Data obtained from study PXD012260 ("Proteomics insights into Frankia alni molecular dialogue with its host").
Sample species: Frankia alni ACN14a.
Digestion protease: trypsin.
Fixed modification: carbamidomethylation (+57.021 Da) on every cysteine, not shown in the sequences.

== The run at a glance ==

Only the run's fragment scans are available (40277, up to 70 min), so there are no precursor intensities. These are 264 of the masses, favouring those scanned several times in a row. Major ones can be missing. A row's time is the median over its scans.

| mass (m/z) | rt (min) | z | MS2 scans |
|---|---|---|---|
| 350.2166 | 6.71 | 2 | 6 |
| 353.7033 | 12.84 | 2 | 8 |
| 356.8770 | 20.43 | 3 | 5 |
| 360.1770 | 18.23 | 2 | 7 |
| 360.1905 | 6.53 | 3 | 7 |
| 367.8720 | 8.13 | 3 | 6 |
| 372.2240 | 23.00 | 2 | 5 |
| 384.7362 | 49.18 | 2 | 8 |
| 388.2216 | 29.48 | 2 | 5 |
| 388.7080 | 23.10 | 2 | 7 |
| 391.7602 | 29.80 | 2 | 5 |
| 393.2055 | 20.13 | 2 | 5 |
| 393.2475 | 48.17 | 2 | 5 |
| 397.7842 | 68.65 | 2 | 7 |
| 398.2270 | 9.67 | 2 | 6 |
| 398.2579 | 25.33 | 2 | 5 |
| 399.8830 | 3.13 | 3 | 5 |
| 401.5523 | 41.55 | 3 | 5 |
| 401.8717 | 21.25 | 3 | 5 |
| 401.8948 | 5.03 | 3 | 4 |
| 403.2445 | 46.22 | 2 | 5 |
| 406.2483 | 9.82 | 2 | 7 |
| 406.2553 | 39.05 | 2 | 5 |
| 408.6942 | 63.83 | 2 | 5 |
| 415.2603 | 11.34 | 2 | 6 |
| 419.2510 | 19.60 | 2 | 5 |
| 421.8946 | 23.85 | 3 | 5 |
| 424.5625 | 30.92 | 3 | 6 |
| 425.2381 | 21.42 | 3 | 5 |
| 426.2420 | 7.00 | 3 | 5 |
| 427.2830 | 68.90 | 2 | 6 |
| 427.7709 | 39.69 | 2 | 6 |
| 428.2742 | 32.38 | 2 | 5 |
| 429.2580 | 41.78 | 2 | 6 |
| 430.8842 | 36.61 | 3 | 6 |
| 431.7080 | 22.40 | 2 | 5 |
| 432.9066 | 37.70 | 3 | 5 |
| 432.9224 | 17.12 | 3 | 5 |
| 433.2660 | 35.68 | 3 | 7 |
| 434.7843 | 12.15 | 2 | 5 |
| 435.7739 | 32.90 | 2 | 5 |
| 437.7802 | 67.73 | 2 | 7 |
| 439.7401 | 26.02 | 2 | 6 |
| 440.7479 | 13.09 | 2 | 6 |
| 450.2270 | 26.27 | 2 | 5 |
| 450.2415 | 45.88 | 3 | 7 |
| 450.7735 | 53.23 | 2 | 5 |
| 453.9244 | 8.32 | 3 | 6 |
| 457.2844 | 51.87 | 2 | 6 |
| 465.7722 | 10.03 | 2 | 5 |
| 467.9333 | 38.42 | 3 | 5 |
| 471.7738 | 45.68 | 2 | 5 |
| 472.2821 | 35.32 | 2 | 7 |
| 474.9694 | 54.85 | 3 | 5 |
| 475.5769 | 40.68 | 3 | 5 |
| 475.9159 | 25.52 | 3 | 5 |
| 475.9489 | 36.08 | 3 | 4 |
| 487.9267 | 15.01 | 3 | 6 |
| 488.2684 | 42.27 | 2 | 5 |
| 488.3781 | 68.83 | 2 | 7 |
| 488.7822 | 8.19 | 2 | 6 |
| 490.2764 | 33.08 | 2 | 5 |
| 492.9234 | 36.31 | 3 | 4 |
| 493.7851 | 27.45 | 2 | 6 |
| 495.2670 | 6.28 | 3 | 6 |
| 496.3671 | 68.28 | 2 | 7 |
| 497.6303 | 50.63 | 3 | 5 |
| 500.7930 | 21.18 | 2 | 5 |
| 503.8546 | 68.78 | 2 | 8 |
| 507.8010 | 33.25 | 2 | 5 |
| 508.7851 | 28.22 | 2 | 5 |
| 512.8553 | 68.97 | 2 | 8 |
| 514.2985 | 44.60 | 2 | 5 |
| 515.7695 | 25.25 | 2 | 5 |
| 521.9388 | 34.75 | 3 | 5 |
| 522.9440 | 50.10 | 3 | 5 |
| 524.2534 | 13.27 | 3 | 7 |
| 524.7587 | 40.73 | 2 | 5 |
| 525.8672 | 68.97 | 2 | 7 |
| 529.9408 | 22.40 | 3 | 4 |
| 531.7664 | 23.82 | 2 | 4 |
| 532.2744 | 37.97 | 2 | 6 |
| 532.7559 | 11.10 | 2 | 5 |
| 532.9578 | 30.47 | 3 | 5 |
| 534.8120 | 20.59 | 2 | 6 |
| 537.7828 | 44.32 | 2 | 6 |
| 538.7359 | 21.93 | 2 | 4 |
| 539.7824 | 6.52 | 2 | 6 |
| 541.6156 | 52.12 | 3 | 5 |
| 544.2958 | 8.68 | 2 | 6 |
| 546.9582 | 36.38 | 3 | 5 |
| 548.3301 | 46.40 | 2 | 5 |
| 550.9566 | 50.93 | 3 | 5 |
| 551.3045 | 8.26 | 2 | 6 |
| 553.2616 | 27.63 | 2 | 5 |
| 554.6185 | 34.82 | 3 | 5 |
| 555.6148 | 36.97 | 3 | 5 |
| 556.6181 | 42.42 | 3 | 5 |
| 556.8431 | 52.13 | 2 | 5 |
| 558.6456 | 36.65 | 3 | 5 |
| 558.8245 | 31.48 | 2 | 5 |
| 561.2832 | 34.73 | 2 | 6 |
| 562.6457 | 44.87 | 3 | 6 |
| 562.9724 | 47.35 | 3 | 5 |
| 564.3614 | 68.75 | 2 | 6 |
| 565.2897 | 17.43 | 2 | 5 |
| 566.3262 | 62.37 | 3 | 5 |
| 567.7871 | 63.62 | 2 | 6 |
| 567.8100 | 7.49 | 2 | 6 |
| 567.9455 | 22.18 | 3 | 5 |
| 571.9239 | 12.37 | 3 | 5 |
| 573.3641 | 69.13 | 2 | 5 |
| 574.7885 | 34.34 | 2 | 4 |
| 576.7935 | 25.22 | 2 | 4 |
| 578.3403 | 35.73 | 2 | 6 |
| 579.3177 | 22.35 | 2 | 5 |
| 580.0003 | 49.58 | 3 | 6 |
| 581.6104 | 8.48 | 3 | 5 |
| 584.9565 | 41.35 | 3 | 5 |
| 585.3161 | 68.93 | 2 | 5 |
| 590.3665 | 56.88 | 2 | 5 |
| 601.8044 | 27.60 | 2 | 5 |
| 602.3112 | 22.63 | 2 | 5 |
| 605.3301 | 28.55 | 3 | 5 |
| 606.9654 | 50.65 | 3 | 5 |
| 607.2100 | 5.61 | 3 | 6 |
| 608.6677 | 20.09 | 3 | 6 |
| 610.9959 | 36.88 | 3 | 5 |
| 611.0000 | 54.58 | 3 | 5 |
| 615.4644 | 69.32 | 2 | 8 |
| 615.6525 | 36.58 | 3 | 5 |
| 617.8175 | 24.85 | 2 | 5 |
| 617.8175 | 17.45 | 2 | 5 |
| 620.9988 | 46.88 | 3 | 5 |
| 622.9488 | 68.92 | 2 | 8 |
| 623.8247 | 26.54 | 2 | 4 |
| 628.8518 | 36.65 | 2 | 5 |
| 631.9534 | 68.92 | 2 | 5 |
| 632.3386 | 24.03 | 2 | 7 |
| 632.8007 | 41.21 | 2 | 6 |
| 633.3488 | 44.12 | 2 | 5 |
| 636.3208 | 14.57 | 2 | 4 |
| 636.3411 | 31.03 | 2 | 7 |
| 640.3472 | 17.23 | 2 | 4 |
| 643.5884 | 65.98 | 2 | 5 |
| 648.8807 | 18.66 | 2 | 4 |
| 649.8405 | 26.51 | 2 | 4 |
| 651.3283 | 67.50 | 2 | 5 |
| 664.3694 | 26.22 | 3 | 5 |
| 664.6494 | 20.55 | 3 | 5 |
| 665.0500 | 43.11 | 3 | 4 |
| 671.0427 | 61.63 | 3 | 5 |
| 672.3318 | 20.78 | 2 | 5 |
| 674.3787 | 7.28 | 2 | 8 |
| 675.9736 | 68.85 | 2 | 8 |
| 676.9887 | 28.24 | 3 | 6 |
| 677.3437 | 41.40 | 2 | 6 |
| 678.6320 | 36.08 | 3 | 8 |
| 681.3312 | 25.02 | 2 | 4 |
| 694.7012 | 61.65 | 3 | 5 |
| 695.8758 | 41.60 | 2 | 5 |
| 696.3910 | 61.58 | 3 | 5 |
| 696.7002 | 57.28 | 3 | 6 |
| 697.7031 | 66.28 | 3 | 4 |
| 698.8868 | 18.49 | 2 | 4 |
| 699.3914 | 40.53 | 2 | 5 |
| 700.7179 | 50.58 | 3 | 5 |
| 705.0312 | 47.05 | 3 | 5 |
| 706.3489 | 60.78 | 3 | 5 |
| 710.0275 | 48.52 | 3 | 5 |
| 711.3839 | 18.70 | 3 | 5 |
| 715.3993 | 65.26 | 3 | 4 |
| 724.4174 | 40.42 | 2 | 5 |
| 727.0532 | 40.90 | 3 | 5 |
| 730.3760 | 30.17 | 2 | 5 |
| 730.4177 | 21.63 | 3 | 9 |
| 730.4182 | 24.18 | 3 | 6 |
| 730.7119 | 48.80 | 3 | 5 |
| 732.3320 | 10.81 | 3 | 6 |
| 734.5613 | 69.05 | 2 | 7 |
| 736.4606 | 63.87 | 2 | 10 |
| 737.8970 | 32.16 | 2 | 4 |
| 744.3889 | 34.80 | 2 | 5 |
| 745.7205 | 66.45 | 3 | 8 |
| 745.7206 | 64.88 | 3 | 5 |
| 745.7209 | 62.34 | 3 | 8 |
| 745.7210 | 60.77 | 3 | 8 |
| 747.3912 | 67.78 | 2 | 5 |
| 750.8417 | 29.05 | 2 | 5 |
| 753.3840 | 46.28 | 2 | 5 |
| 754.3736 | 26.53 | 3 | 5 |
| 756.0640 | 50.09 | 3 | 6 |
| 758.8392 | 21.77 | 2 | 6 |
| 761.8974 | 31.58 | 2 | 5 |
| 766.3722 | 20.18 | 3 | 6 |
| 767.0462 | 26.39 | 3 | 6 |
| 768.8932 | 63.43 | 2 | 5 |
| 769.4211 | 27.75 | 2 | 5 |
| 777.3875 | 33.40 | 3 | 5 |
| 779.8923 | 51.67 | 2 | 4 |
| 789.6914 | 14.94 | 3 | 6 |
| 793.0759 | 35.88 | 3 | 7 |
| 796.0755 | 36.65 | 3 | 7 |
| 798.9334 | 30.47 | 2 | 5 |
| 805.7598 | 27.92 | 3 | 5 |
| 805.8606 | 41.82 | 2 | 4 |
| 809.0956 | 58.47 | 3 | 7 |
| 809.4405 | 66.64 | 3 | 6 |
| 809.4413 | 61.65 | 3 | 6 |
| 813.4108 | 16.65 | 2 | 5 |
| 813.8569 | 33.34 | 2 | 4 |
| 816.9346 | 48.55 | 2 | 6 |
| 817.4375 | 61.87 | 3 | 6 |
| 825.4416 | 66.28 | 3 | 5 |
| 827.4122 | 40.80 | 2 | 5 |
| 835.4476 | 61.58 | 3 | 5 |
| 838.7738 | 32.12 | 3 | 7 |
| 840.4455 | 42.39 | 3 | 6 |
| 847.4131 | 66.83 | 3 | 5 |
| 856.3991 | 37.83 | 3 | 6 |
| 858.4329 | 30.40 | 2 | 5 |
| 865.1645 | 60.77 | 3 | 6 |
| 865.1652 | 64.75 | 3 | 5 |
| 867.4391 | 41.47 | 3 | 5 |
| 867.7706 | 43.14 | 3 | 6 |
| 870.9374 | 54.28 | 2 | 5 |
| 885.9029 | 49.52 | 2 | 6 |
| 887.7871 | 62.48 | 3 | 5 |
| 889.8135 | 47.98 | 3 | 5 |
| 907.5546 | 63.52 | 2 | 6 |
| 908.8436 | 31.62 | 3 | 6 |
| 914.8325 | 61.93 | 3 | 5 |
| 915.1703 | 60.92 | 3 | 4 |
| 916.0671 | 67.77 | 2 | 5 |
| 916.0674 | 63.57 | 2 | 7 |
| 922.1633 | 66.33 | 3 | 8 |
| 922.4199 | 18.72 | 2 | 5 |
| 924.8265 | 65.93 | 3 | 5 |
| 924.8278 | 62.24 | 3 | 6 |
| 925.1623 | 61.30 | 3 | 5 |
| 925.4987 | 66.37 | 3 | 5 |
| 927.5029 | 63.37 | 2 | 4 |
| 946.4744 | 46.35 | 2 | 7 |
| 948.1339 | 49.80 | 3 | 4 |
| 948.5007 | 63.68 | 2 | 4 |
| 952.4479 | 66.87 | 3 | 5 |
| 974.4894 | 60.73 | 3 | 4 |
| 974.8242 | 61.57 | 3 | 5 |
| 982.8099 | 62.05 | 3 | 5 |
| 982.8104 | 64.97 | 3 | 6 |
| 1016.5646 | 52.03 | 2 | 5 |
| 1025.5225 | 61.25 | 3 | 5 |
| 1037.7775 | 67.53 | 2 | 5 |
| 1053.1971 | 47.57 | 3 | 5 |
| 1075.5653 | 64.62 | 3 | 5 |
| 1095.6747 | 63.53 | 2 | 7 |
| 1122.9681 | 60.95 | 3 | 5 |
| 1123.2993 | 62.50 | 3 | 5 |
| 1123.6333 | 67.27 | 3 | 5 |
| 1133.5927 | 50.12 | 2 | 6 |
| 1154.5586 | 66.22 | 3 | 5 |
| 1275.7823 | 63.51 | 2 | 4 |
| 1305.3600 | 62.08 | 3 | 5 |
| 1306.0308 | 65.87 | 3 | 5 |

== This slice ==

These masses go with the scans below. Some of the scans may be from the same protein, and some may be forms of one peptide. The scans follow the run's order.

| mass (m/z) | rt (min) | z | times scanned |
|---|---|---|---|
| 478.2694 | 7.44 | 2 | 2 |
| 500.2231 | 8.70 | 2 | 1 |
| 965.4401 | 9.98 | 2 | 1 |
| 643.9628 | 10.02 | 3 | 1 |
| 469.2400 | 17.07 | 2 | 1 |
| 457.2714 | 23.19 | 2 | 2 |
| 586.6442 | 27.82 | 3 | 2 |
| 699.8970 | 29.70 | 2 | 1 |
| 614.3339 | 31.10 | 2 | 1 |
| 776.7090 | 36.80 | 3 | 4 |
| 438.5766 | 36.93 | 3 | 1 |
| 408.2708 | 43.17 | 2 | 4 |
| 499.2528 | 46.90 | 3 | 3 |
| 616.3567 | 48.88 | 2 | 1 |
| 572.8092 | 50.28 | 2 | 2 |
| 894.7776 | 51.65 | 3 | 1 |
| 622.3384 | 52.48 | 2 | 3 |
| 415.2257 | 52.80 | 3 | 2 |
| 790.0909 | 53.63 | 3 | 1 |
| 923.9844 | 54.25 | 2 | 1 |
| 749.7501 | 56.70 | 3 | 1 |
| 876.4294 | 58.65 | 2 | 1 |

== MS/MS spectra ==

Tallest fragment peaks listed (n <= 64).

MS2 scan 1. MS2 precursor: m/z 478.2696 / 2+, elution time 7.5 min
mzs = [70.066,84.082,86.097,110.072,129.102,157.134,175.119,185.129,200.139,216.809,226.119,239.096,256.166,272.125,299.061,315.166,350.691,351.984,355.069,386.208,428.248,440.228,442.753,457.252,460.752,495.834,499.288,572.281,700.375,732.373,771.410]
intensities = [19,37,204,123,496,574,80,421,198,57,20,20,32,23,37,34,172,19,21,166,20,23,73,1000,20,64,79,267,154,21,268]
Proposed peptide: ALAKDPNAR (0.95)
From: non-specific serine/threonine protein kinase (FRAAL0051, Q0RUK5)
What each peak is: 70.066 (P immonium), 84.082 (K-NH3 immonium), 86.097 (L/I immonium), 157.134 (a2), 175.119 (y1), 185.129 (b2), 200.139 (internal-AK), 256.166 (b3), 315.166 (internal-AKD), 350.691 (y6²⁺), 386.208 (y7²⁺), 428.248 (internal-LAKD), 440.228 (y4-NH3), 442.753 (y8²⁺), 457.252 (y4), 499.288 (b5), 572.281 (y5), 700.375 (y6), 771.410 (y7)

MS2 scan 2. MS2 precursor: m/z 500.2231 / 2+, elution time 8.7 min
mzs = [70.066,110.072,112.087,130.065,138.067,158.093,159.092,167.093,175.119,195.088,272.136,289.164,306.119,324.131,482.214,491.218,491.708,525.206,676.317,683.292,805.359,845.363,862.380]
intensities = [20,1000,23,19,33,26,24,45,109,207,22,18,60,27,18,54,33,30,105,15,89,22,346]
Proposed peptide: HGESNWNR (0.99)
From: 2,3-bisphosphoglycerate-dependent phosphoglycerate mutase (gpmA, Q0RS35)
What each peak is: 110.072 (H immonium), 112.087 (R-NH3 immonium), 158.093 (y1-NH3), 159.092 (W immonium), 167.093 (a2), 175.119 (y1), 195.088 (b2), 272.136 (y2-NH3), 289.164 (y2), 306.119 (b3-H2O), 324.131 (b3), 491.218 (parent-H2O²⁺), 491.708 (parent-NH3²⁺), 525.206 (b5), 676.317 (y5), 805.359 (y6), 862.380 (y7)

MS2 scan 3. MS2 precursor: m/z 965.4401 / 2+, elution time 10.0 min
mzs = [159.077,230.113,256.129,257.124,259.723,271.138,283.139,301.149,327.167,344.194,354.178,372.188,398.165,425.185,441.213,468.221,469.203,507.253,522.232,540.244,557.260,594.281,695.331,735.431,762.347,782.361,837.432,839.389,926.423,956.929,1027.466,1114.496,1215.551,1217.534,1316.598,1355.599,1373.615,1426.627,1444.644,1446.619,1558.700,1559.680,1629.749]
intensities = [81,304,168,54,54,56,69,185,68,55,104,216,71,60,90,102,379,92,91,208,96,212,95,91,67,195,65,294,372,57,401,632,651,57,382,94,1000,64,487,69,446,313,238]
Proposed peptide: TGAAANAGTTSTSGSTSGSTSR (0.99)
From: Folylpolyglutamate synthase (FRAAL1914, Q0RPG9)
What each peak is: 159.077 (b2), 230.113 (b3), 257.124 (internal-AAN), 271.138 (internal-GAAA), 283.139 (b4-H2O), 301.149 (b4), 344.194 (a5), 354.178 (b5-H2O), 372.188 (b5), 468.221 (b6-H2O), 469.203 (b6-NH3), 507.253 (y5), 540.244 (b7-NH3), 557.260 (b7), 594.281 (y6), 695.331 (y7), 782.361 (y8), 839.389 (y9), 926.423 (y10), 956.929 (parent-NH3²⁺), 1027.466 (y11), 1114.496 (y12), 1215.551 (y13), 1217.534 (b15-H2O), 1316.598 (y14), 1355.599 (y15-H2O), 1373.615 (y15), 1426.627 (y16-H2O), 1444.644 (y16), 1558.700 (y17), 1629.749 (y18)

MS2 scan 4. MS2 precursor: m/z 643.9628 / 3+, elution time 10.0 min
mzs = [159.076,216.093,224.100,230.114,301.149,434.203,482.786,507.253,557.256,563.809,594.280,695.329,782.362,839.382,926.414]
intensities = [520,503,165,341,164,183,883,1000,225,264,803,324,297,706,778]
Same neutral mass as scan 3, at another charge and at about the same time. Recurring here: that scan's b3, b4, y5, y6, y7, y8, y9 and y10.
Proposed peptide: TGAAANAGTTSTSGSTSGSTSR (0.90)
From: Folylpolyglutamate synthase (FRAAL1914, Q0RPG9)
What each peak is: 159.076 (b2), 230.114 (b3), 301.149 (b4), 507.253 (y5), 594.280 (y6), 695.329 (y7), 782.362 (y8), 839.382 (y9), 926.414 (y10)

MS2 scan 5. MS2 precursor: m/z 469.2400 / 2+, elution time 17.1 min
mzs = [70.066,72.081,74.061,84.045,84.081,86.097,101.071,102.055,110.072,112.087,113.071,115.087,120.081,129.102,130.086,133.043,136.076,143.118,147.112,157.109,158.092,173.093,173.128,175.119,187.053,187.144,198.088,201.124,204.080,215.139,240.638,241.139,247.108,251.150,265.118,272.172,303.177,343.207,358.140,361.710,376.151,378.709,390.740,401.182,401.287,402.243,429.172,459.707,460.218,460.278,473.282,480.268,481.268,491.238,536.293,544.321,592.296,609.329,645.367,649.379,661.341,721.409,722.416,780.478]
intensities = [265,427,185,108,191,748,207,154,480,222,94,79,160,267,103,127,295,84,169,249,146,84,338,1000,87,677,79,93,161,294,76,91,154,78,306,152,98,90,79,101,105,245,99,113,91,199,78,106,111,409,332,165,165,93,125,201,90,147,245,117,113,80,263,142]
Proposed peptide: EYTAAVQR (0.99)
From: Trehalose-phosphate synthase (otsA, Q0RB67)
What each peak is: 72.081 (V immonium), 74.061 (T immonium), 84.045 (E-H2O immonium), 101.071 (Q immonium), 102.055 (a1), 112.087 (R-NH3 immonium), 136.076 (Y immonium), 157.109 (y1-H2O), 158.092 (y1-NH3), 175.119 (y1), 265.118 (a2), 303.177 (y2), 376.151 (b3-H2O), 402.243 (y3), 473.282 (y4), 544.321 (y5), 645.367 (y6)

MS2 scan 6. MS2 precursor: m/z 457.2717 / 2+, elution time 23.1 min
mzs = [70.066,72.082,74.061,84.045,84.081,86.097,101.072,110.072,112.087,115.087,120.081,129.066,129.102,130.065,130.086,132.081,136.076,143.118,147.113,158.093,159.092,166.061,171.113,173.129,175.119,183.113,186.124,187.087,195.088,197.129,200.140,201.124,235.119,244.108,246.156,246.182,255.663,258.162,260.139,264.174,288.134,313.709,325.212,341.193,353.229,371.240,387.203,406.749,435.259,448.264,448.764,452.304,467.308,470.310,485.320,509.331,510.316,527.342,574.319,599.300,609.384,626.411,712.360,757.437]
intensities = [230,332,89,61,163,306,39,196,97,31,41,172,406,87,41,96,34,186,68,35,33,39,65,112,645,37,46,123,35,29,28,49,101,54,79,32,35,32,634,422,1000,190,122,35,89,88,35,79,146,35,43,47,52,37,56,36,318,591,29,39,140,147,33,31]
Proposed peptide: TWVPVRR (0.98)
From: 2,3-bisphosphoglycerate-dependent phosphoglycerate mutase (gpmA, Q0RS35)
What each peak is: 70.066 (P immonium), 72.082 (V immonium), 74.061 (a1), 112.087 (R-NH3 immonium), 158.093 (y1-NH3), 159.092 (W immonium), 175.119 (y1), 197.129 (internal-VP), 255.663 (y4-NH3²⁺), 260.139 (a2), 264.174 (y4²⁺), 288.134 (b2), 313.709 (y5²⁺), 353.229 (internal-PVR), 387.203 (b3), 406.749 (y6²⁺), 448.264 (parent-H2O²⁺), 448.764 (parent-NH3²⁺), 509.331 (y4-H2O), 510.316 (y4-NH3), 527.342 (y4), 609.384 (y5-NH3), 626.411 (y5)

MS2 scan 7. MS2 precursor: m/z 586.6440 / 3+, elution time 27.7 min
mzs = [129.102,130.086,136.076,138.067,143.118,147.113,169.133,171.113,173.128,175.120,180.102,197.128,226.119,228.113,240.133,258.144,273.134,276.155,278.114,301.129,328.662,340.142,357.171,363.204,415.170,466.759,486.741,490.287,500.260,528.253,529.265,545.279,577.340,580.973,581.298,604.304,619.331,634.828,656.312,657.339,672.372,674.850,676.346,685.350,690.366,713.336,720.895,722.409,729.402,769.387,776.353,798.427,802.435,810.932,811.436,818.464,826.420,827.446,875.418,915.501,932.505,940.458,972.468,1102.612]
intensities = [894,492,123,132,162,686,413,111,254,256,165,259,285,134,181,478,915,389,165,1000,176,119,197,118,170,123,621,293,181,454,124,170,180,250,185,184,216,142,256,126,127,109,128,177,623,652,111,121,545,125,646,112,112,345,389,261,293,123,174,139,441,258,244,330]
Proposed peptide: HYGGLQGLNKAETLEK (0.99)
From: 2,3-bisphosphoglycerate-dependent phosphoglycerate mutase (gpmA, Q0RS35)
What each peak is: 129.102 (y1-H2O), 130.086 (y1-NH3), 136.076 (Y immonium), 143.118 (internal-GL-CO), 147.113 (y1), 171.113 (internal-GL), 258.144 (y2-H2O), 273.134 (a2), 276.155 (y2), 278.114 (internal-YGG), 301.129 (b2), 328.662 (b6²⁺), 340.142 (b3-H2O), 357.171 (b7²⁺), 415.170 (b4), 466.759 (y8²⁺), 490.287 (y4), 500.260 (a5), 528.253 (b5), 580.973 (parent-NH3³⁺), 619.331 (y5), 634.828 (b12²⁺), 656.312 (b6), 672.372 (y12²⁺), 676.346 (b13-H2O²⁺), 685.350 (b13²⁺), 690.366 (y6), 713.336 (b7), 720.895 (y14-NH3²⁺), 729.402 (y14²⁺), 798.427 (a8), 810.932 (y15²⁺), 811.436 (y15²⁺ isotope), 818.464 (y7), 826.420 (b8), 932.505 (y8), 940.458 (b9), 1102.612 (y10)
Another precursor seems to contribute: SLPVGDGGEVSR, charge 2, m/z 586.80; its peaks: 175.120 (y1), 604.304 (y6), 776.353 (y8), 875.418 (y9), 972.468 (y10)

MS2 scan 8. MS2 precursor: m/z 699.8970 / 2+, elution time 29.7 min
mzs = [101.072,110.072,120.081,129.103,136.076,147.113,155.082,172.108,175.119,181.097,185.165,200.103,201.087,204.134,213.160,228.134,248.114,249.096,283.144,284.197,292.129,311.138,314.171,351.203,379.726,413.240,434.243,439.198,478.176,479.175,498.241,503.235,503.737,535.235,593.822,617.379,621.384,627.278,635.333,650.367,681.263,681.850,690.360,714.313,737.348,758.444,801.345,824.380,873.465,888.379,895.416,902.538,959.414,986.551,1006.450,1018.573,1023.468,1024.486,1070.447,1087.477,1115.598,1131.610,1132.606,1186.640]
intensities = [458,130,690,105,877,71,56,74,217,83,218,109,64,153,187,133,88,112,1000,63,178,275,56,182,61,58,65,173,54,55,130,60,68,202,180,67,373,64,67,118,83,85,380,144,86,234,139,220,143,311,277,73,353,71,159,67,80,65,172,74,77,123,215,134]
Proposed peptide: VLAELDHPHIVR (0.99)
From: non-specific serine/threonine protein kinase (FRAAL0051, Q0RUK5)
What each peak is: 110.072 (H immonium), 175.119 (y1), 185.165 (a2), 213.160 (b2), 284.197 (b3), 314.171 (internal-LAE), 379.726 (y6²⁺), 413.240 (b4), 593.822 (y10²⁺), 621.384 (y5), 650.367 (y11²⁺), 758.444 (y6), 873.465 (y7), 986.551 (y8), 1115.598 (y9), 1186.640 (y10)
Another precursor seems to contribute: FYQASSSEM(ox)FGK, charge 2, m/z 699.30; its peaks: 147.113 (y1), 204.134 (y2), 311.138 (b2), 351.203 (y3), 439.198 (b3), 498.241 (y4), 627.278 (y5), 714.313 (y6), 801.345 (y7), 888.379 (y8), 959.414 (y9), 1087.477 (y10)

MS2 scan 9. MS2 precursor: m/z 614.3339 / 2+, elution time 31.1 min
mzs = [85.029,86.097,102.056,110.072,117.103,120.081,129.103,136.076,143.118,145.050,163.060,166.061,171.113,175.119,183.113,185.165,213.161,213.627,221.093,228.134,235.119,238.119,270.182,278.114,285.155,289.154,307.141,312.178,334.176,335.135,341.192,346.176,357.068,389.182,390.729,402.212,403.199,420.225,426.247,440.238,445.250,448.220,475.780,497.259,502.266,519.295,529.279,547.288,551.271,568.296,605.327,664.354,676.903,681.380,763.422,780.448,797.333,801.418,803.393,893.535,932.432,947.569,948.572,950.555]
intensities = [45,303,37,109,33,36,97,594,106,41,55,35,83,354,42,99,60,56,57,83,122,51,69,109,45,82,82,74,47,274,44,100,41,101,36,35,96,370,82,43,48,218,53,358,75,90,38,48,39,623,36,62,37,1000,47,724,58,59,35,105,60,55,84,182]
Proposed peptide: GGYGLVLAGQHR (0.99)
From: non-specific serine/threonine protein kinase (FRAAL0051, Q0RUK5)
What each peak is: 86.097 (L/I immonium), 110.072 (H immonium), 136.076 (Y immonium), 143.118 (internal-GL-CO), 171.113 (internal-GL), 175.119 (y1), 185.165 (internal-LV-CO), 213.161 (internal-LV), 221.093 (internal-GY), 270.182 (internal-GLV), 278.114 (b3), 307.141 (a4), 312.178 (y2), 334.176 (internal-YGL), 335.135 (b4), 341.192 (y6²⁺), 390.729 (y7²⁺), 420.225 (a5), 440.238 (y3), 448.220 (b5), 475.780 (y9²⁺), 497.259 (y4), 519.295 (a6), 529.279 (b6-H2O), 547.288 (b6), 551.271 (y5-NH3), 568.296 (y5), 605.327 (parent-H2O²⁺), 664.354 (y6-NH3), 681.380 (y6), 763.422 (y7-NH3), 780.448 (y7), 893.535 (y8), 950.555 (y9)

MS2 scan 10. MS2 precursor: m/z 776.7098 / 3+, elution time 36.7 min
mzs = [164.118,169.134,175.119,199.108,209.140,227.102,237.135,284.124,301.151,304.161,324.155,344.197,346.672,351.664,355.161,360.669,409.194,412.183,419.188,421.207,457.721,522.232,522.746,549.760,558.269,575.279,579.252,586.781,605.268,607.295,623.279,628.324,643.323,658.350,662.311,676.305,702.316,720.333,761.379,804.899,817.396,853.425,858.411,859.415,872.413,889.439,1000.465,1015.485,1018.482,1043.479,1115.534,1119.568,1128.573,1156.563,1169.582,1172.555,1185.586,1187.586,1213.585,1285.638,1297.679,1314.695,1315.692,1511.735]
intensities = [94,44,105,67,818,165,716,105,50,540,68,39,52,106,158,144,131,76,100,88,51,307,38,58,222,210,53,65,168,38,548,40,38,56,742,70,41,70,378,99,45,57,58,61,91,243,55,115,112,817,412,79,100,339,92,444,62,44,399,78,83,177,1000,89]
Proposed peptide: RSYDTPPPEIGPEQVSGVDER (0.99)
From: 2,3-bisphosphoglycerate-dependent phosphoglycerate mutase (gpmA, Q0RS35)
What each peak is: 175.119 (y1), 199.108 (internal-TP), 227.102 (internal-PE), 284.124 (internal-GPE), 304.161 (y2), 324.155 (internal-PPE), 351.664 (b6-H2O²⁺), 355.161 (internal-PEQ), 360.669 (b6²⁺), 409.194 (b7²⁺), 412.183 (internal-GPEQ), 419.188 (y3), 421.207 (internal-PPPE), 457.721 (b8²⁺), 522.232 (b4), 549.760 (y10-NH3²⁺), 558.269 (y10²⁺), 575.279 (y5), 586.781 (y11²⁺), 605.268 (b5-H2O), 607.295 (b11²⁺), 623.279 (b5), 643.323 (y12²⁺), 662.311 (y6), 702.316 (b6-H2O), 720.333 (b6), 761.379 (y7), 804.899 (y15²⁺), 853.425 (y16²⁺), 872.413 (y8-NH3), 889.439 (y8), 1000.465 (y9-H2O), 1015.485 (a9), 1018.482 (y9), 1043.479 (b9), 1115.534 (y10), 1128.573 (a10), 1156.563 (b10), 1172.555 (y11), 1185.586 (a11), 1213.585 (b11), 1285.638 (y12), 1511.735 (y14)

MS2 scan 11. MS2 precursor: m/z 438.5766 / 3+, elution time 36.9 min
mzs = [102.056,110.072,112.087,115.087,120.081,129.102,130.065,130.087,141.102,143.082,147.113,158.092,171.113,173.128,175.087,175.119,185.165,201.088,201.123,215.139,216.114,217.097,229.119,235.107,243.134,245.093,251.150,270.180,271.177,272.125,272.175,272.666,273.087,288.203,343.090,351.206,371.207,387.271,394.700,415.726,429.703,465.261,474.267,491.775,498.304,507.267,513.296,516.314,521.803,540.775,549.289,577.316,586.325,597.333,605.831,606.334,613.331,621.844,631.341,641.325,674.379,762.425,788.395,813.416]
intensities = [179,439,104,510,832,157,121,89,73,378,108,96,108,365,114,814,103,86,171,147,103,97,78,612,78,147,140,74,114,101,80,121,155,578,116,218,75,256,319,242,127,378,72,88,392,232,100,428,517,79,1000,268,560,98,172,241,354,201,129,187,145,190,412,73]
Proposed peptide: AAELVELAEGRR (0.99)
From: Trehalose-phosphate synthase (otsA, Q0RB67)
What each peak is: 102.056 (E immonium), 112.087 (R-NH3 immonium), 115.087 (a2), 143.082 (b2), 158.092 (y1-NH3), 175.119 (y1), 272.125 (b3), 351.206 (y6²⁺), 415.726 (y7²⁺), 465.261 (y8²⁺), 513.296 (y9-NH3²⁺), 521.803 (y9²⁺), 577.316 (y10-H2O²⁺), 586.325 (y10²⁺), 621.844 (y11²⁺), 813.416 (y7-NH3)

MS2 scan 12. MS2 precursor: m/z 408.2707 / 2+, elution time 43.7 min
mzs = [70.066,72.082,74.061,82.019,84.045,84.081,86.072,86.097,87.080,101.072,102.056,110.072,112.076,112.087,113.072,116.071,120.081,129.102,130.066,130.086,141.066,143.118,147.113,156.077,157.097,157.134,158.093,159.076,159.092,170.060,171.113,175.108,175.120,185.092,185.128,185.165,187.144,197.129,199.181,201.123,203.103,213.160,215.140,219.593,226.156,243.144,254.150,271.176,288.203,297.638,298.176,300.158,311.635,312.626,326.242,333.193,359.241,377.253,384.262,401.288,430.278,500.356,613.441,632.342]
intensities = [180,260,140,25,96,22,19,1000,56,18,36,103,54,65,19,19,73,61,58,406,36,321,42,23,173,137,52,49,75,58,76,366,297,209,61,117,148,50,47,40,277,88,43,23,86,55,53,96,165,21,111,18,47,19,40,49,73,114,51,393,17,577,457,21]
Proposed peptide: TTLVLLR (0.99)
From: 2,3-bisphosphoglycerate-dependent phosphoglycerate mutase (gpmA, Q0RS35)
What each peak is: 72.082 (V immonium), 74.061 (a1), 86.097 (L/I immonium), 112.087 (R-NH3 immonium), 158.093 (y1-NH3), 175.108 (a2), 175.120 (y1), 185.092 (b2-H2O), 185.165 (internal-LV-CO), 187.144 (internal-TL-CO), 197.129 (internal-TL-H2O), 203.103 (b2), 213.160 (internal-LV), 215.140 (internal-TL), 271.176 (y2-NH3), 288.203 (y2), 298.176 (b3-H2O), 326.242 (internal-LVL), 384.262 (y3-NH3), 401.288 (y3), 500.356 (y4), 613.441 (y5)

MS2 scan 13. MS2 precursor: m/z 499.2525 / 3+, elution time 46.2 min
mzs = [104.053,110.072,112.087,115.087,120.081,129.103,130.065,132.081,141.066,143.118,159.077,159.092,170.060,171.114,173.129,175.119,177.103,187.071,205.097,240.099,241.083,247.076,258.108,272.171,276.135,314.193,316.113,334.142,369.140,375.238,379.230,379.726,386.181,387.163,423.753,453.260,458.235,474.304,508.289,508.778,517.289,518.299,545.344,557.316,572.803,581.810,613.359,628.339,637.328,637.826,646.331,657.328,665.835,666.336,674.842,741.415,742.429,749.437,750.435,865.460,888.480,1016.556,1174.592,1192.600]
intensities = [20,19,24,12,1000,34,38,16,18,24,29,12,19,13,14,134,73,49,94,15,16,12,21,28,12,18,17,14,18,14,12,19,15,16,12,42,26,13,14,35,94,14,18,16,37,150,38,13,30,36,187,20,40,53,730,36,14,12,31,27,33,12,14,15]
Proposed peptide: FGEEQFQLWRR (0.99)
From: 2,3-bisphosphoglycerate-dependent phosphoglycerate mutase (gpmA, Q0RS35)
What each peak is: 112.087 (R-NH3 immonium), 120.081 (F immonium), 159.077 (internal-GE-CO), 159.092 (W immonium), 175.119 (y1), 177.103 (a2), 187.071 (internal-GE), 205.097 (b2), 240.099 (internal-EQ-H2O), 258.108 (internal-EQ), 276.135 (internal-QF), 314.193 (y2-NH3), 316.113 (internal-GEE), 334.142 (b3), 379.726 (y5²⁺), 453.260 (y6²⁺), 508.778 (y7-NH3²⁺), 517.289 (y7²⁺), 572.803 (y8-H2O²⁺), 581.810 (y8²⁺), 613.359 (y4-NH3), 637.328 (y9-H2O²⁺), 637.826 (y9-H2O²⁺ isotope), 646.331 (y9²⁺), 665.835 (y10-H2O²⁺), 666.336 (y10-NH3²⁺), 674.842 (y10²⁺), 741.415 (y5-NH3), 888.480 (y6-NH3)

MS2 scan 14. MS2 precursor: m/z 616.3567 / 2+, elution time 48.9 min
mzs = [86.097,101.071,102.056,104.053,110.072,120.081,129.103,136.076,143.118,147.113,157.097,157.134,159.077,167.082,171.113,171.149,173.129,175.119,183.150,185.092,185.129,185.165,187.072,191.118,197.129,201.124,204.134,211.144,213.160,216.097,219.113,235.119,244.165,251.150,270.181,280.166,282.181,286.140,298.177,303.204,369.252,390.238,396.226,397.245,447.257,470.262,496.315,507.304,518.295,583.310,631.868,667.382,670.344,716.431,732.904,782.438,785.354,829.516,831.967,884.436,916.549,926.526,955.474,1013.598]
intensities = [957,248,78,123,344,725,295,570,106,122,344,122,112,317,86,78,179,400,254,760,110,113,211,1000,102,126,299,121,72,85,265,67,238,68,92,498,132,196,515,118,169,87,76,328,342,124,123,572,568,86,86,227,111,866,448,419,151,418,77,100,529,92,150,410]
Proposed peptide: AFPSIVVAGSVGK (0.99)
From: Folylpolyglutamate synthase (FRAAL1914, Q0RPG9)
What each peak is: 86.097 (L/I immonium), 120.081 (F immonium), 129.103 (y1-H2O), 143.118 (internal-VA-CO), 147.113 (y1), 157.097 (internal-VG), 167.082 (internal-PS-H2O), 171.113 (internal-VA), 173.129 (internal-SI-CO), 185.092 (internal-PS), 185.165 (internal-IV-CO), 191.118 (a2), 201.124 (internal-SI), 204.134 (y2), 213.160 (internal-IV), 216.097 (internal-AGS), 219.113 (b2), 270.181 (internal-VVA), 280.166 (internal-PSI-H2O), 298.177 (internal-PSI), 303.204 (y3), 390.238 (y4), 397.245 (internal-PSIV), 447.257 (y5), 496.315 (internal-PSIVV), 507.304 (y11²⁺), 518.295 (y6), 716.431 (y8), 829.516 (y9), 916.549 (y10), 1013.598 (y11)

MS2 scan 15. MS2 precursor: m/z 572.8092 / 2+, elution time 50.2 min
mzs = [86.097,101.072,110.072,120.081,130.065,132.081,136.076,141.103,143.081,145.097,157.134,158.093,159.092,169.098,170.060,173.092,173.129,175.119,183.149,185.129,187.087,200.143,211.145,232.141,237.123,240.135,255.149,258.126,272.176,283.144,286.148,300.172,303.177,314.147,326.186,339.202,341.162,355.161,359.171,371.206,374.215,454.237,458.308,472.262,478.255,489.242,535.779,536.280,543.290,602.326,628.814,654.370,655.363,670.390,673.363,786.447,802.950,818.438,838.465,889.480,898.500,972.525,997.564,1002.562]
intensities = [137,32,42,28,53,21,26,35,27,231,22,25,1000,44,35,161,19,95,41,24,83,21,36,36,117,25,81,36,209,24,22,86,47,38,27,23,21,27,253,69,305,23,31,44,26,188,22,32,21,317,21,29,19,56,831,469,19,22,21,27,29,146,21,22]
Proposed peptide: TAWLALDAAGR (0.99)
From: 2,3-bisphosphoglycerate-dependent phosphoglycerate mutase (gpmA, Q0RS35)
What each peak is: 86.097 (L/I immonium), 143.081 (internal-AA), 145.097 (a2), 157.134 (internal-LA-CO), 158.093 (y1-NH3), 159.092 (W immonium), 173.092 (b2), 175.119 (y1), 185.129 (internal-LA), 232.141 (y2), 272.176 (internal-WL-CO), 286.148 (y3-NH3), 300.172 (internal-WL), 303.177 (y3), 341.162 (b3-H2O), 359.171 (b3), 371.206 (internal-AWL), 374.215 (y4), 478.255 (y9-NH3²⁺), 489.242 (y5), 543.290 (b5), 602.326 (y6), 673.363 (y7), 786.447 (y8), 972.525 (y9)

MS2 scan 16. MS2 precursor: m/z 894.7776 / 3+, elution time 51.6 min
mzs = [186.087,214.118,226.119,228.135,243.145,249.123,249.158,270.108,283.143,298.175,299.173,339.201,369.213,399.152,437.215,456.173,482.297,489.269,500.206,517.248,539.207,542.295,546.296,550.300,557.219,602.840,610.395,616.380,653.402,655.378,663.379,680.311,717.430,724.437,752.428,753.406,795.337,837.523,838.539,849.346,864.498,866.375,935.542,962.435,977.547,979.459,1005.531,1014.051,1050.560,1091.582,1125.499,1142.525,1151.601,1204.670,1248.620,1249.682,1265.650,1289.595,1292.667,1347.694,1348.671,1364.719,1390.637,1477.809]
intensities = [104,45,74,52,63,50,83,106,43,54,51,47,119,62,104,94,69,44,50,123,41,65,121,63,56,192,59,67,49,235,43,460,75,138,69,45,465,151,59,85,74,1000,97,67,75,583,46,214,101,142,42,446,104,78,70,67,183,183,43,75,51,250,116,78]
Proposed peptide: LNKPSLAIGPDGETFYIADYNNNR (0.99)
From: non-specific serine/threonine protein kinase (FRAAL0051, Q0RUK5)
What each peak is: 228.135 (b2), 243.145 (internal-NK), 249.123 (internal-TF), 270.108 (internal-GPD), 298.175 (internal-PSL), 339.201 (b3-NH3), 369.213 (internal-PSLA), 399.152 (internal-PDGE), 482.297 (internal-PSLAI), 517.248 (y4), 653.402 (b6), 680.311 (y5), 724.437 (b7), 795.337 (y6), 837.523 (b8), 849.346 (y7-NH3), 866.375 (y7), 962.435 (y8-NH3), 979.459 (y8), 1125.499 (y9-NH3), 1142.525 (y9), 1289.595 (y10), 1390.637 (y11)
Another precursor seems to contribute: ANLKDLPPGANLIVNTDAFTGGNLKK, charge 3, m/z 894.49; its peaks: 186.087 (b2), 299.173 (b3), 542.295 (b5), 616.380 (y6), 655.378 (b6), 717.430 (y7), 752.428 (b7), 864.498 (y8), 977.547 (b10), 1050.560 (y10), 1091.582 (b11), 1151.601 (y11), 1204.670 (b12), 1265.650 (y12), 1364.719 (y13), 1477.809 (y14)

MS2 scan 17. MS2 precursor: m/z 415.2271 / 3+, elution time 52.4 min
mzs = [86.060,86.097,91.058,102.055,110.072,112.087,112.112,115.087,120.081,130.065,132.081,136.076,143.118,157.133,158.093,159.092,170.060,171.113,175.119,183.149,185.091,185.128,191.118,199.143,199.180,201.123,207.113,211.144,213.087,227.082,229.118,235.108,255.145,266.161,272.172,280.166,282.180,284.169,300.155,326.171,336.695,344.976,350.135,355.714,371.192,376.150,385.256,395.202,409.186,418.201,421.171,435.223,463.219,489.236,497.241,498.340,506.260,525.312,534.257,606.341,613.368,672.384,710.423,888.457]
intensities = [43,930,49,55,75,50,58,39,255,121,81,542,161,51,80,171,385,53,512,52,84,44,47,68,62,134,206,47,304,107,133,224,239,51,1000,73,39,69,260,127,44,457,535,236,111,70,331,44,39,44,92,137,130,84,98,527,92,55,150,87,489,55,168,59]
Proposed peptide: YADLAPDLIPR (0.99)
From: 2,3-bisphosphoglycerate-dependent phosphoglycerate mutase (gpmA, Q0RS35)
What each peak is: 86.097 (L/I immonium), 112.087 (R-NH3 immonium), 136.076 (Y immonium), 157.133 (internal-LA-CO), 158.093 (y1-NH3), 175.119 (y1), 183.149 (internal-IP-CO), 185.091 (internal-PD-CO), 185.128 (internal-LA), 201.123 (internal-DL-CO), 207.113 (a2), 211.144 (internal-IP), 213.087 (internal-PD), 229.118 (internal-DL), 235.108 (b2), 255.145 (y2-NH3), 272.172 (y2), 282.180 (internal-LAP), 300.155 (internal-ADL), 326.171 (internal-PDL), 350.135 (b3), 355.714 (y6²⁺), 371.192 (internal-ADLA), 385.256 (y3), 435.223 (a4), 463.219 (b4), 498.340 (y4), 506.260 (a5), 534.257 (b5), 613.368 (y5), 710.423 (y6)

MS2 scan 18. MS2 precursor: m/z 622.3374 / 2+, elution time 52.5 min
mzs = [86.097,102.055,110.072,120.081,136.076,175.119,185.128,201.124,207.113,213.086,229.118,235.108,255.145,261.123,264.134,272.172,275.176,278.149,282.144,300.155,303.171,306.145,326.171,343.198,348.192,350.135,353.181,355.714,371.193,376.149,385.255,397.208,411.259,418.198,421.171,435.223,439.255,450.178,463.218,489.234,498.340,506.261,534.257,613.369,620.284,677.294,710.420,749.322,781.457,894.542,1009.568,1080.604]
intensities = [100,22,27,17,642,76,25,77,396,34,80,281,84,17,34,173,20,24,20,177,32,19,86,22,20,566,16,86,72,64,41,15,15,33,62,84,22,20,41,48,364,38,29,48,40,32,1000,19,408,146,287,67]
The same neutral mass as scan 17, at another charge and at about the same time. Recurring here: that scan's b5, y1, y2, y3, y4, y5, y6 and y6²⁺.
Proposed peptide: YADLAPDLIPR (0.99)
From: 2,3-bisphosphoglycerate-dependent phosphoglycerate mutase (gpmA, Q0RS35)
What each peak is: 86.097 (L/I immonium), 136.076 (Y immonium), 175.119 (y1), 185.128 (internal-LA), 201.124 (internal-DL-CO), 207.113 (a2), 213.086 (internal-PD), 229.118 (internal-DL), 235.108 (b2), 255.145 (y2-NH3), 272.172 (y2), 300.155 (internal-ADL), 326.171 (internal-PDL), 350.135 (b3), 355.714 (y6²⁺), 371.193 (internal-ADLA), 385.255 (y3), 397.208 (internal-DLAP), 435.223 (a4), 439.255 (internal-PDLI), 463.218 (b4), 498.340 (y4), 506.261 (a5), 534.257 (b5), 613.369 (y5), 710.420 (y6), 781.457 (y7), 894.542 (y8), 1009.568 (y9), 1080.604 (y10)

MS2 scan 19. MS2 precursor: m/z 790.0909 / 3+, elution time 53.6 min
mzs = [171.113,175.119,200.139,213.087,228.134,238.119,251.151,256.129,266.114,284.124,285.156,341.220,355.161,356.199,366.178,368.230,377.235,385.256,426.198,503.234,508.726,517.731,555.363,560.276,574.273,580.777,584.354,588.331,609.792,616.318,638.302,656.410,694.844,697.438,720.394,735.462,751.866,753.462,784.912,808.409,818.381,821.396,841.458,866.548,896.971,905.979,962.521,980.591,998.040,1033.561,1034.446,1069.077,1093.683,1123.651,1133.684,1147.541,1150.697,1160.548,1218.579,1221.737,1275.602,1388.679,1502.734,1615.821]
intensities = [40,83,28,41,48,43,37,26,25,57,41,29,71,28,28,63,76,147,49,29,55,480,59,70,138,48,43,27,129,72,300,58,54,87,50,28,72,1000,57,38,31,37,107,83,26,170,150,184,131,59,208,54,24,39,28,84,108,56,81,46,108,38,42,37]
Proposed peptide: HLDHISDTDIAGLNIPTGIPLR (0.99)
From: 2,3-bisphosphoglycerate-dependent phosphoglycerate mutase (gpmA, Q0RS35)
What each peak is: 171.113 (internal-GL), 175.119 (y1), 200.139 (internal-LN-CO), 228.134 (internal-LN), 238.119 (internal-PTG-H2O), 251.151 (b2), 256.129 (internal-PTG), 285.156 (internal-GLN), 341.220 (internal-LNI), 366.178 (b3), 368.230 (y3-NH3), 377.235 (y7²⁺), 385.256 (y3), 503.234 (b4), 508.726 (b9-H2O²⁺), 517.731 (b9²⁺), 555.363 (y5), 574.273 (b10²⁺), 588.331 (a5), 609.792 (b11²⁺), 616.318 (b5), 638.302 (b12²⁺), 656.410 (y6), 694.844 (b13²⁺), 751.866 (b14²⁺), 753.462 (y7), 808.409 (b15²⁺), 818.381 (b7), 866.548 (y8), 980.591 (y9), 1034.446 (b9), 1093.683 (y10), 1147.541 (b10), 1150.697 (y11), 1218.579 (b11), 1221.737 (y12), 1275.602 (b12), 1388.679 (b13), 1502.734 (b14), 1615.821 (b15)

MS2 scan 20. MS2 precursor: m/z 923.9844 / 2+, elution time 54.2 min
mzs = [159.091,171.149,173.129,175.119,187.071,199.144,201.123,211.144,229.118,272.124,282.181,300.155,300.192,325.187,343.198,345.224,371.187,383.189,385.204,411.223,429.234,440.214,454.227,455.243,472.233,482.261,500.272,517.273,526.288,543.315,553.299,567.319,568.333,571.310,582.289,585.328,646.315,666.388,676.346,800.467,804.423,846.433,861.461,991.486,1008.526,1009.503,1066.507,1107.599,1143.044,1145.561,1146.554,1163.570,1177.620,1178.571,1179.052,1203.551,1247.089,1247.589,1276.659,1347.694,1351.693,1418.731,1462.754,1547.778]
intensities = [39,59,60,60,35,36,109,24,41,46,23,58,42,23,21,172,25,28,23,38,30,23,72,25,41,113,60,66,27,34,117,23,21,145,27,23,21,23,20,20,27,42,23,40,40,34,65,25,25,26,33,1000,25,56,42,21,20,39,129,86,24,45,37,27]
Proposed peptide: SLVEAALPGYTVEGDLGR (0.99)
From: non-specific serine/threonine protein kinase (FRAAL0051, Q0RUK5)
What each peak is: 173.129 (a2), 175.119 (y1), 187.071 (internal-EG), 201.123 (b2), 211.144 (internal-LP), 229.118 (internal-VE), 272.124 (internal-EAA), 282.181 (b3-H2O), 300.155 (internal-VEA), 300.192 (b3), 345.224 (y3), 411.223 (b4-H2O), 429.234 (b4), 482.261 (b5-H2O), 500.272 (b5), 517.273 (y5), 543.315 (a6), 553.299 (b6-H2O), 571.310 (b6), 582.289 (y11²⁺), 646.315 (y6), 666.388 (b7-H2O), 846.433 (y8), 991.486 (y9-H2O), 1009.503 (y9), 1145.561 (y11-H2O), 1146.554 (y11-NH3), 1163.570 (y11), 1276.659 (y12), 1347.694 (y13), 1418.731 (y14), 1547.778 (y15)

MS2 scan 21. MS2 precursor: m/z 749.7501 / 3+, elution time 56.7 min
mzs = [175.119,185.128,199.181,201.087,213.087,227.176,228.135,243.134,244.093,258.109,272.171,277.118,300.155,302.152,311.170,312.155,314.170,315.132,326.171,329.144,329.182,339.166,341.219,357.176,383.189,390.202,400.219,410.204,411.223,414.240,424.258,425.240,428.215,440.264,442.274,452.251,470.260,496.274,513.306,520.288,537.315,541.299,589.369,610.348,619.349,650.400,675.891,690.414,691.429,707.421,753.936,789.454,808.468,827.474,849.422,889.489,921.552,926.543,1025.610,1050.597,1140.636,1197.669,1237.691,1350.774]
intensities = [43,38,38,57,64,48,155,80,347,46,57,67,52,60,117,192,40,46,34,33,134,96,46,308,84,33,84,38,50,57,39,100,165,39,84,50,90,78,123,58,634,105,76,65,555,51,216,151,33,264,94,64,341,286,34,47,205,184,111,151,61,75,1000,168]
Proposed peptide: GGELLAEAGVLPDVVHTSLLTR (0.99)
From: 2,3-bisphosphoglycerate-dependent phosphoglycerate mutase (gpmA, Q0RS35)
What each peak is: 175.119 (y1), 185.128 (internal-LA), 199.181 (internal-LL-CO), 201.087 (internal-AE), 213.087 (internal-PD), 227.176 (internal-LL), 228.135 (internal-AGV), 243.134 (internal-EL), 244.093 (b3), 258.109 (internal-EAG), 300.155 (internal-GEL), 312.155 (internal-PDV), 314.170 (internal-LAE), 326.171 (internal-LPD), 329.144 (internal-AEAG), 329.182 (a4), 339.166 (b4-H2O), 341.219 (internal-AGVL), 357.176 (b4), 411.223 (internal-PDVV), 414.240 (y7²⁺), 425.240 (internal-VLPD), 452.251 (b5-H2O), 470.260 (b5), 513.306 (y9²⁺), 541.299 (b6), 589.369 (y5), 610.348 (y11-H2O²⁺), 619.349 (y11²⁺), 675.891 (y12²⁺), 690.414 (y6), 753.936 (y14²⁺), 789.454 (y15²⁺), 827.474 (y7), 889.489 (y17²⁺), 926.543 (y8), 1025.610 (y9), 1140.636 (y10), 1237.691 (y11), 1350.774 (y12)
Another precursor seems to contribute: LGMFELTGLPPAPR, charge 2, m/z 749.91; its peaks: 272.171 (y2), 302.152 (b3), 440.264 (y4), 537.315 (y5), 650.400 (y6), 707.421 (y7), 808.468 (y8), 849.422 (b8), 921.552 (y9), 1050.597 (y10), 1197.669 (y11)

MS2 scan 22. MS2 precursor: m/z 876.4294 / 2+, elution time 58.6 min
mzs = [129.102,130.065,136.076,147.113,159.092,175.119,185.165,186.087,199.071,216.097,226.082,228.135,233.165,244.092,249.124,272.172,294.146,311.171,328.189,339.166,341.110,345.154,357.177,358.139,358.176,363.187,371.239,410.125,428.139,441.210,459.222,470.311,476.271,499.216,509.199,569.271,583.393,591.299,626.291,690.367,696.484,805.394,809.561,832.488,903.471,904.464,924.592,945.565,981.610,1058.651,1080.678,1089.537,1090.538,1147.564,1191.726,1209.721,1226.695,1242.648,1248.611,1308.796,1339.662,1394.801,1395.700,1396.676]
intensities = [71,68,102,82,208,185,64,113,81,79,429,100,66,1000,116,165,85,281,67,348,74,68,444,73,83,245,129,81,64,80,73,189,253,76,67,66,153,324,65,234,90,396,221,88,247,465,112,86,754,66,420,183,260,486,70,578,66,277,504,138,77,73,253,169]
Proposed peptide: ENLFTGWVDVDLSEK (0.99)
From: 2,3-bisphosphoglycerate-dependent phosphoglycerate mutase (gpmA, Q0RS35)
What each peak is: 129.102 (y1-H2O), 147.113 (y1), 159.092 (W immonium), 216.097 (a2), 226.082 (b2-H2O), 228.135 (internal-NL), 244.092 (b2), 249.124 (internal-FT), 328.189 (internal-VDL), 339.166 (b3-H2O), 345.154 (internal-TGW), 357.177 (b3), 363.187 (y3), 476.271 (y4), 591.299 (y5), 690.367 (y6), 805.394 (y7), 904.464 (y8), 1090.538 (y9), 1147.564 (y10), 1248.611 (y11)
Another precursor seems to contribute: ANGDSVEVGDLLLVVRP, charge 2, m/z 876.98; its peaks: 186.087 (b2), 272.172 (y2), 371.239 (y3), 470.311 (y4), 583.393 (y5), 809.561 (y7), 924.592 (y8), 981.610 (y9), 1080.678 (y10), 1209.721 (y11), 1308.796 (y12)

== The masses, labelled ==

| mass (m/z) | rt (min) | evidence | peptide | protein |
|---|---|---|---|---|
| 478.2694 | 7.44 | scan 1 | ALAKDPNAR | non-specific serine/threonine protein kinase (Q0RUK5) |
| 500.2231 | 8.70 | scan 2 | HGESNWNR | gpmA |
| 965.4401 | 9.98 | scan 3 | TGAAANAGTTSTSGSTSGSTSR | Folylpolyglutamate synthase (Q0RPG9) |
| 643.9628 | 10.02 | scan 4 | TGAAANAGTTSTSGSTSGSTSR | Folylpolyglutamate synthase (Q0RPG9) |
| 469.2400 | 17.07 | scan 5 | EYTAAVQR | otsA |
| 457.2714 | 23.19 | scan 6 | TWVPVRR | gpmA |
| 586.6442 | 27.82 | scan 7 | HYGGLQGLNKAETLEK | gpmA |
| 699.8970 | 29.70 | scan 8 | VLAELDHPHIVR | non-specific serine/threonine protein kinase (Q0RUK5) |
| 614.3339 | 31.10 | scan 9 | GGYGLVLAGQHR | non-specific serine/threonine protein kinase (Q0RUK5) |
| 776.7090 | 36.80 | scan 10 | RSYDTPPPEIGPEQVSGVDER | gpmA |
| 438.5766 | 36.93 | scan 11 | AAELVELAEGRR | otsA |
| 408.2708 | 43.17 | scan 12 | TTLVLLR | gpmA |
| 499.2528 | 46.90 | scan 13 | FGEEQFQLWRR | gpmA |
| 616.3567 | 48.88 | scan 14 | AFPSIVVAGSVGK | Folylpolyglutamate synthase (Q0RPG9) |
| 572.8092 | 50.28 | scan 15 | TAWLALDAAGR | gpmA |
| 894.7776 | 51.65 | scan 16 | LNKPSLAIGPDGETFYIADYNNNR | non-specific serine/threonine protein kinase (Q0RUK5) |
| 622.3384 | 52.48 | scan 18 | YADLAPDLIPR | gpmA |
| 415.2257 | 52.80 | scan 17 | YADLAPDLIPR | gpmA |
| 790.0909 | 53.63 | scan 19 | HLDHISDTDIAGLNIPTGIPLR | gpmA |
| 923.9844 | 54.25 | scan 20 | SLVEAALPGYTVEGDLGR | non-specific serine/threonine protein kinase (Q0RUK5) |
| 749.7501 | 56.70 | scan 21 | GGELLAEAGVLPDVVHTSLLTR | gpmA |
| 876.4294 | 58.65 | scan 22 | ENLFTGWVDVDLSEK | gpmA |

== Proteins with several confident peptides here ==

- Scans 1, 8, 9, 16 and 20: 5 peptides of non-specific serine/threonine protein kinase (FRAAL0051, Q0RUK5). These scans cover residues 6-35, 65-76, 246-254 and 803-826 of its 899 residues.
- Scans 2, 6, 7, 10, 12, 13, 15, 17, 18, 19, 21 and 22: 11 peptides of 2,3-bisphosphoglycerate-dependent phosphoglycerate mutase (gpmA, Q0RS35). These scans cover residues 2-31, 39-60, 64-81, 89-146 and 190-211 of its 244 residues.
- Scans 3, 4 and 14: 2 peptides of Folylpolyglutamate synthase (FRAAL1914, Q0RPG9). These scans cover residues 2-23 and 73-85 of its 505 residues.
- Scans 5 and 11: 2 peptides of Trehalose-phosphate synthase (otsA, Q0RB67). These scans cover residues 280-291 and 344-351 of its 499 residues.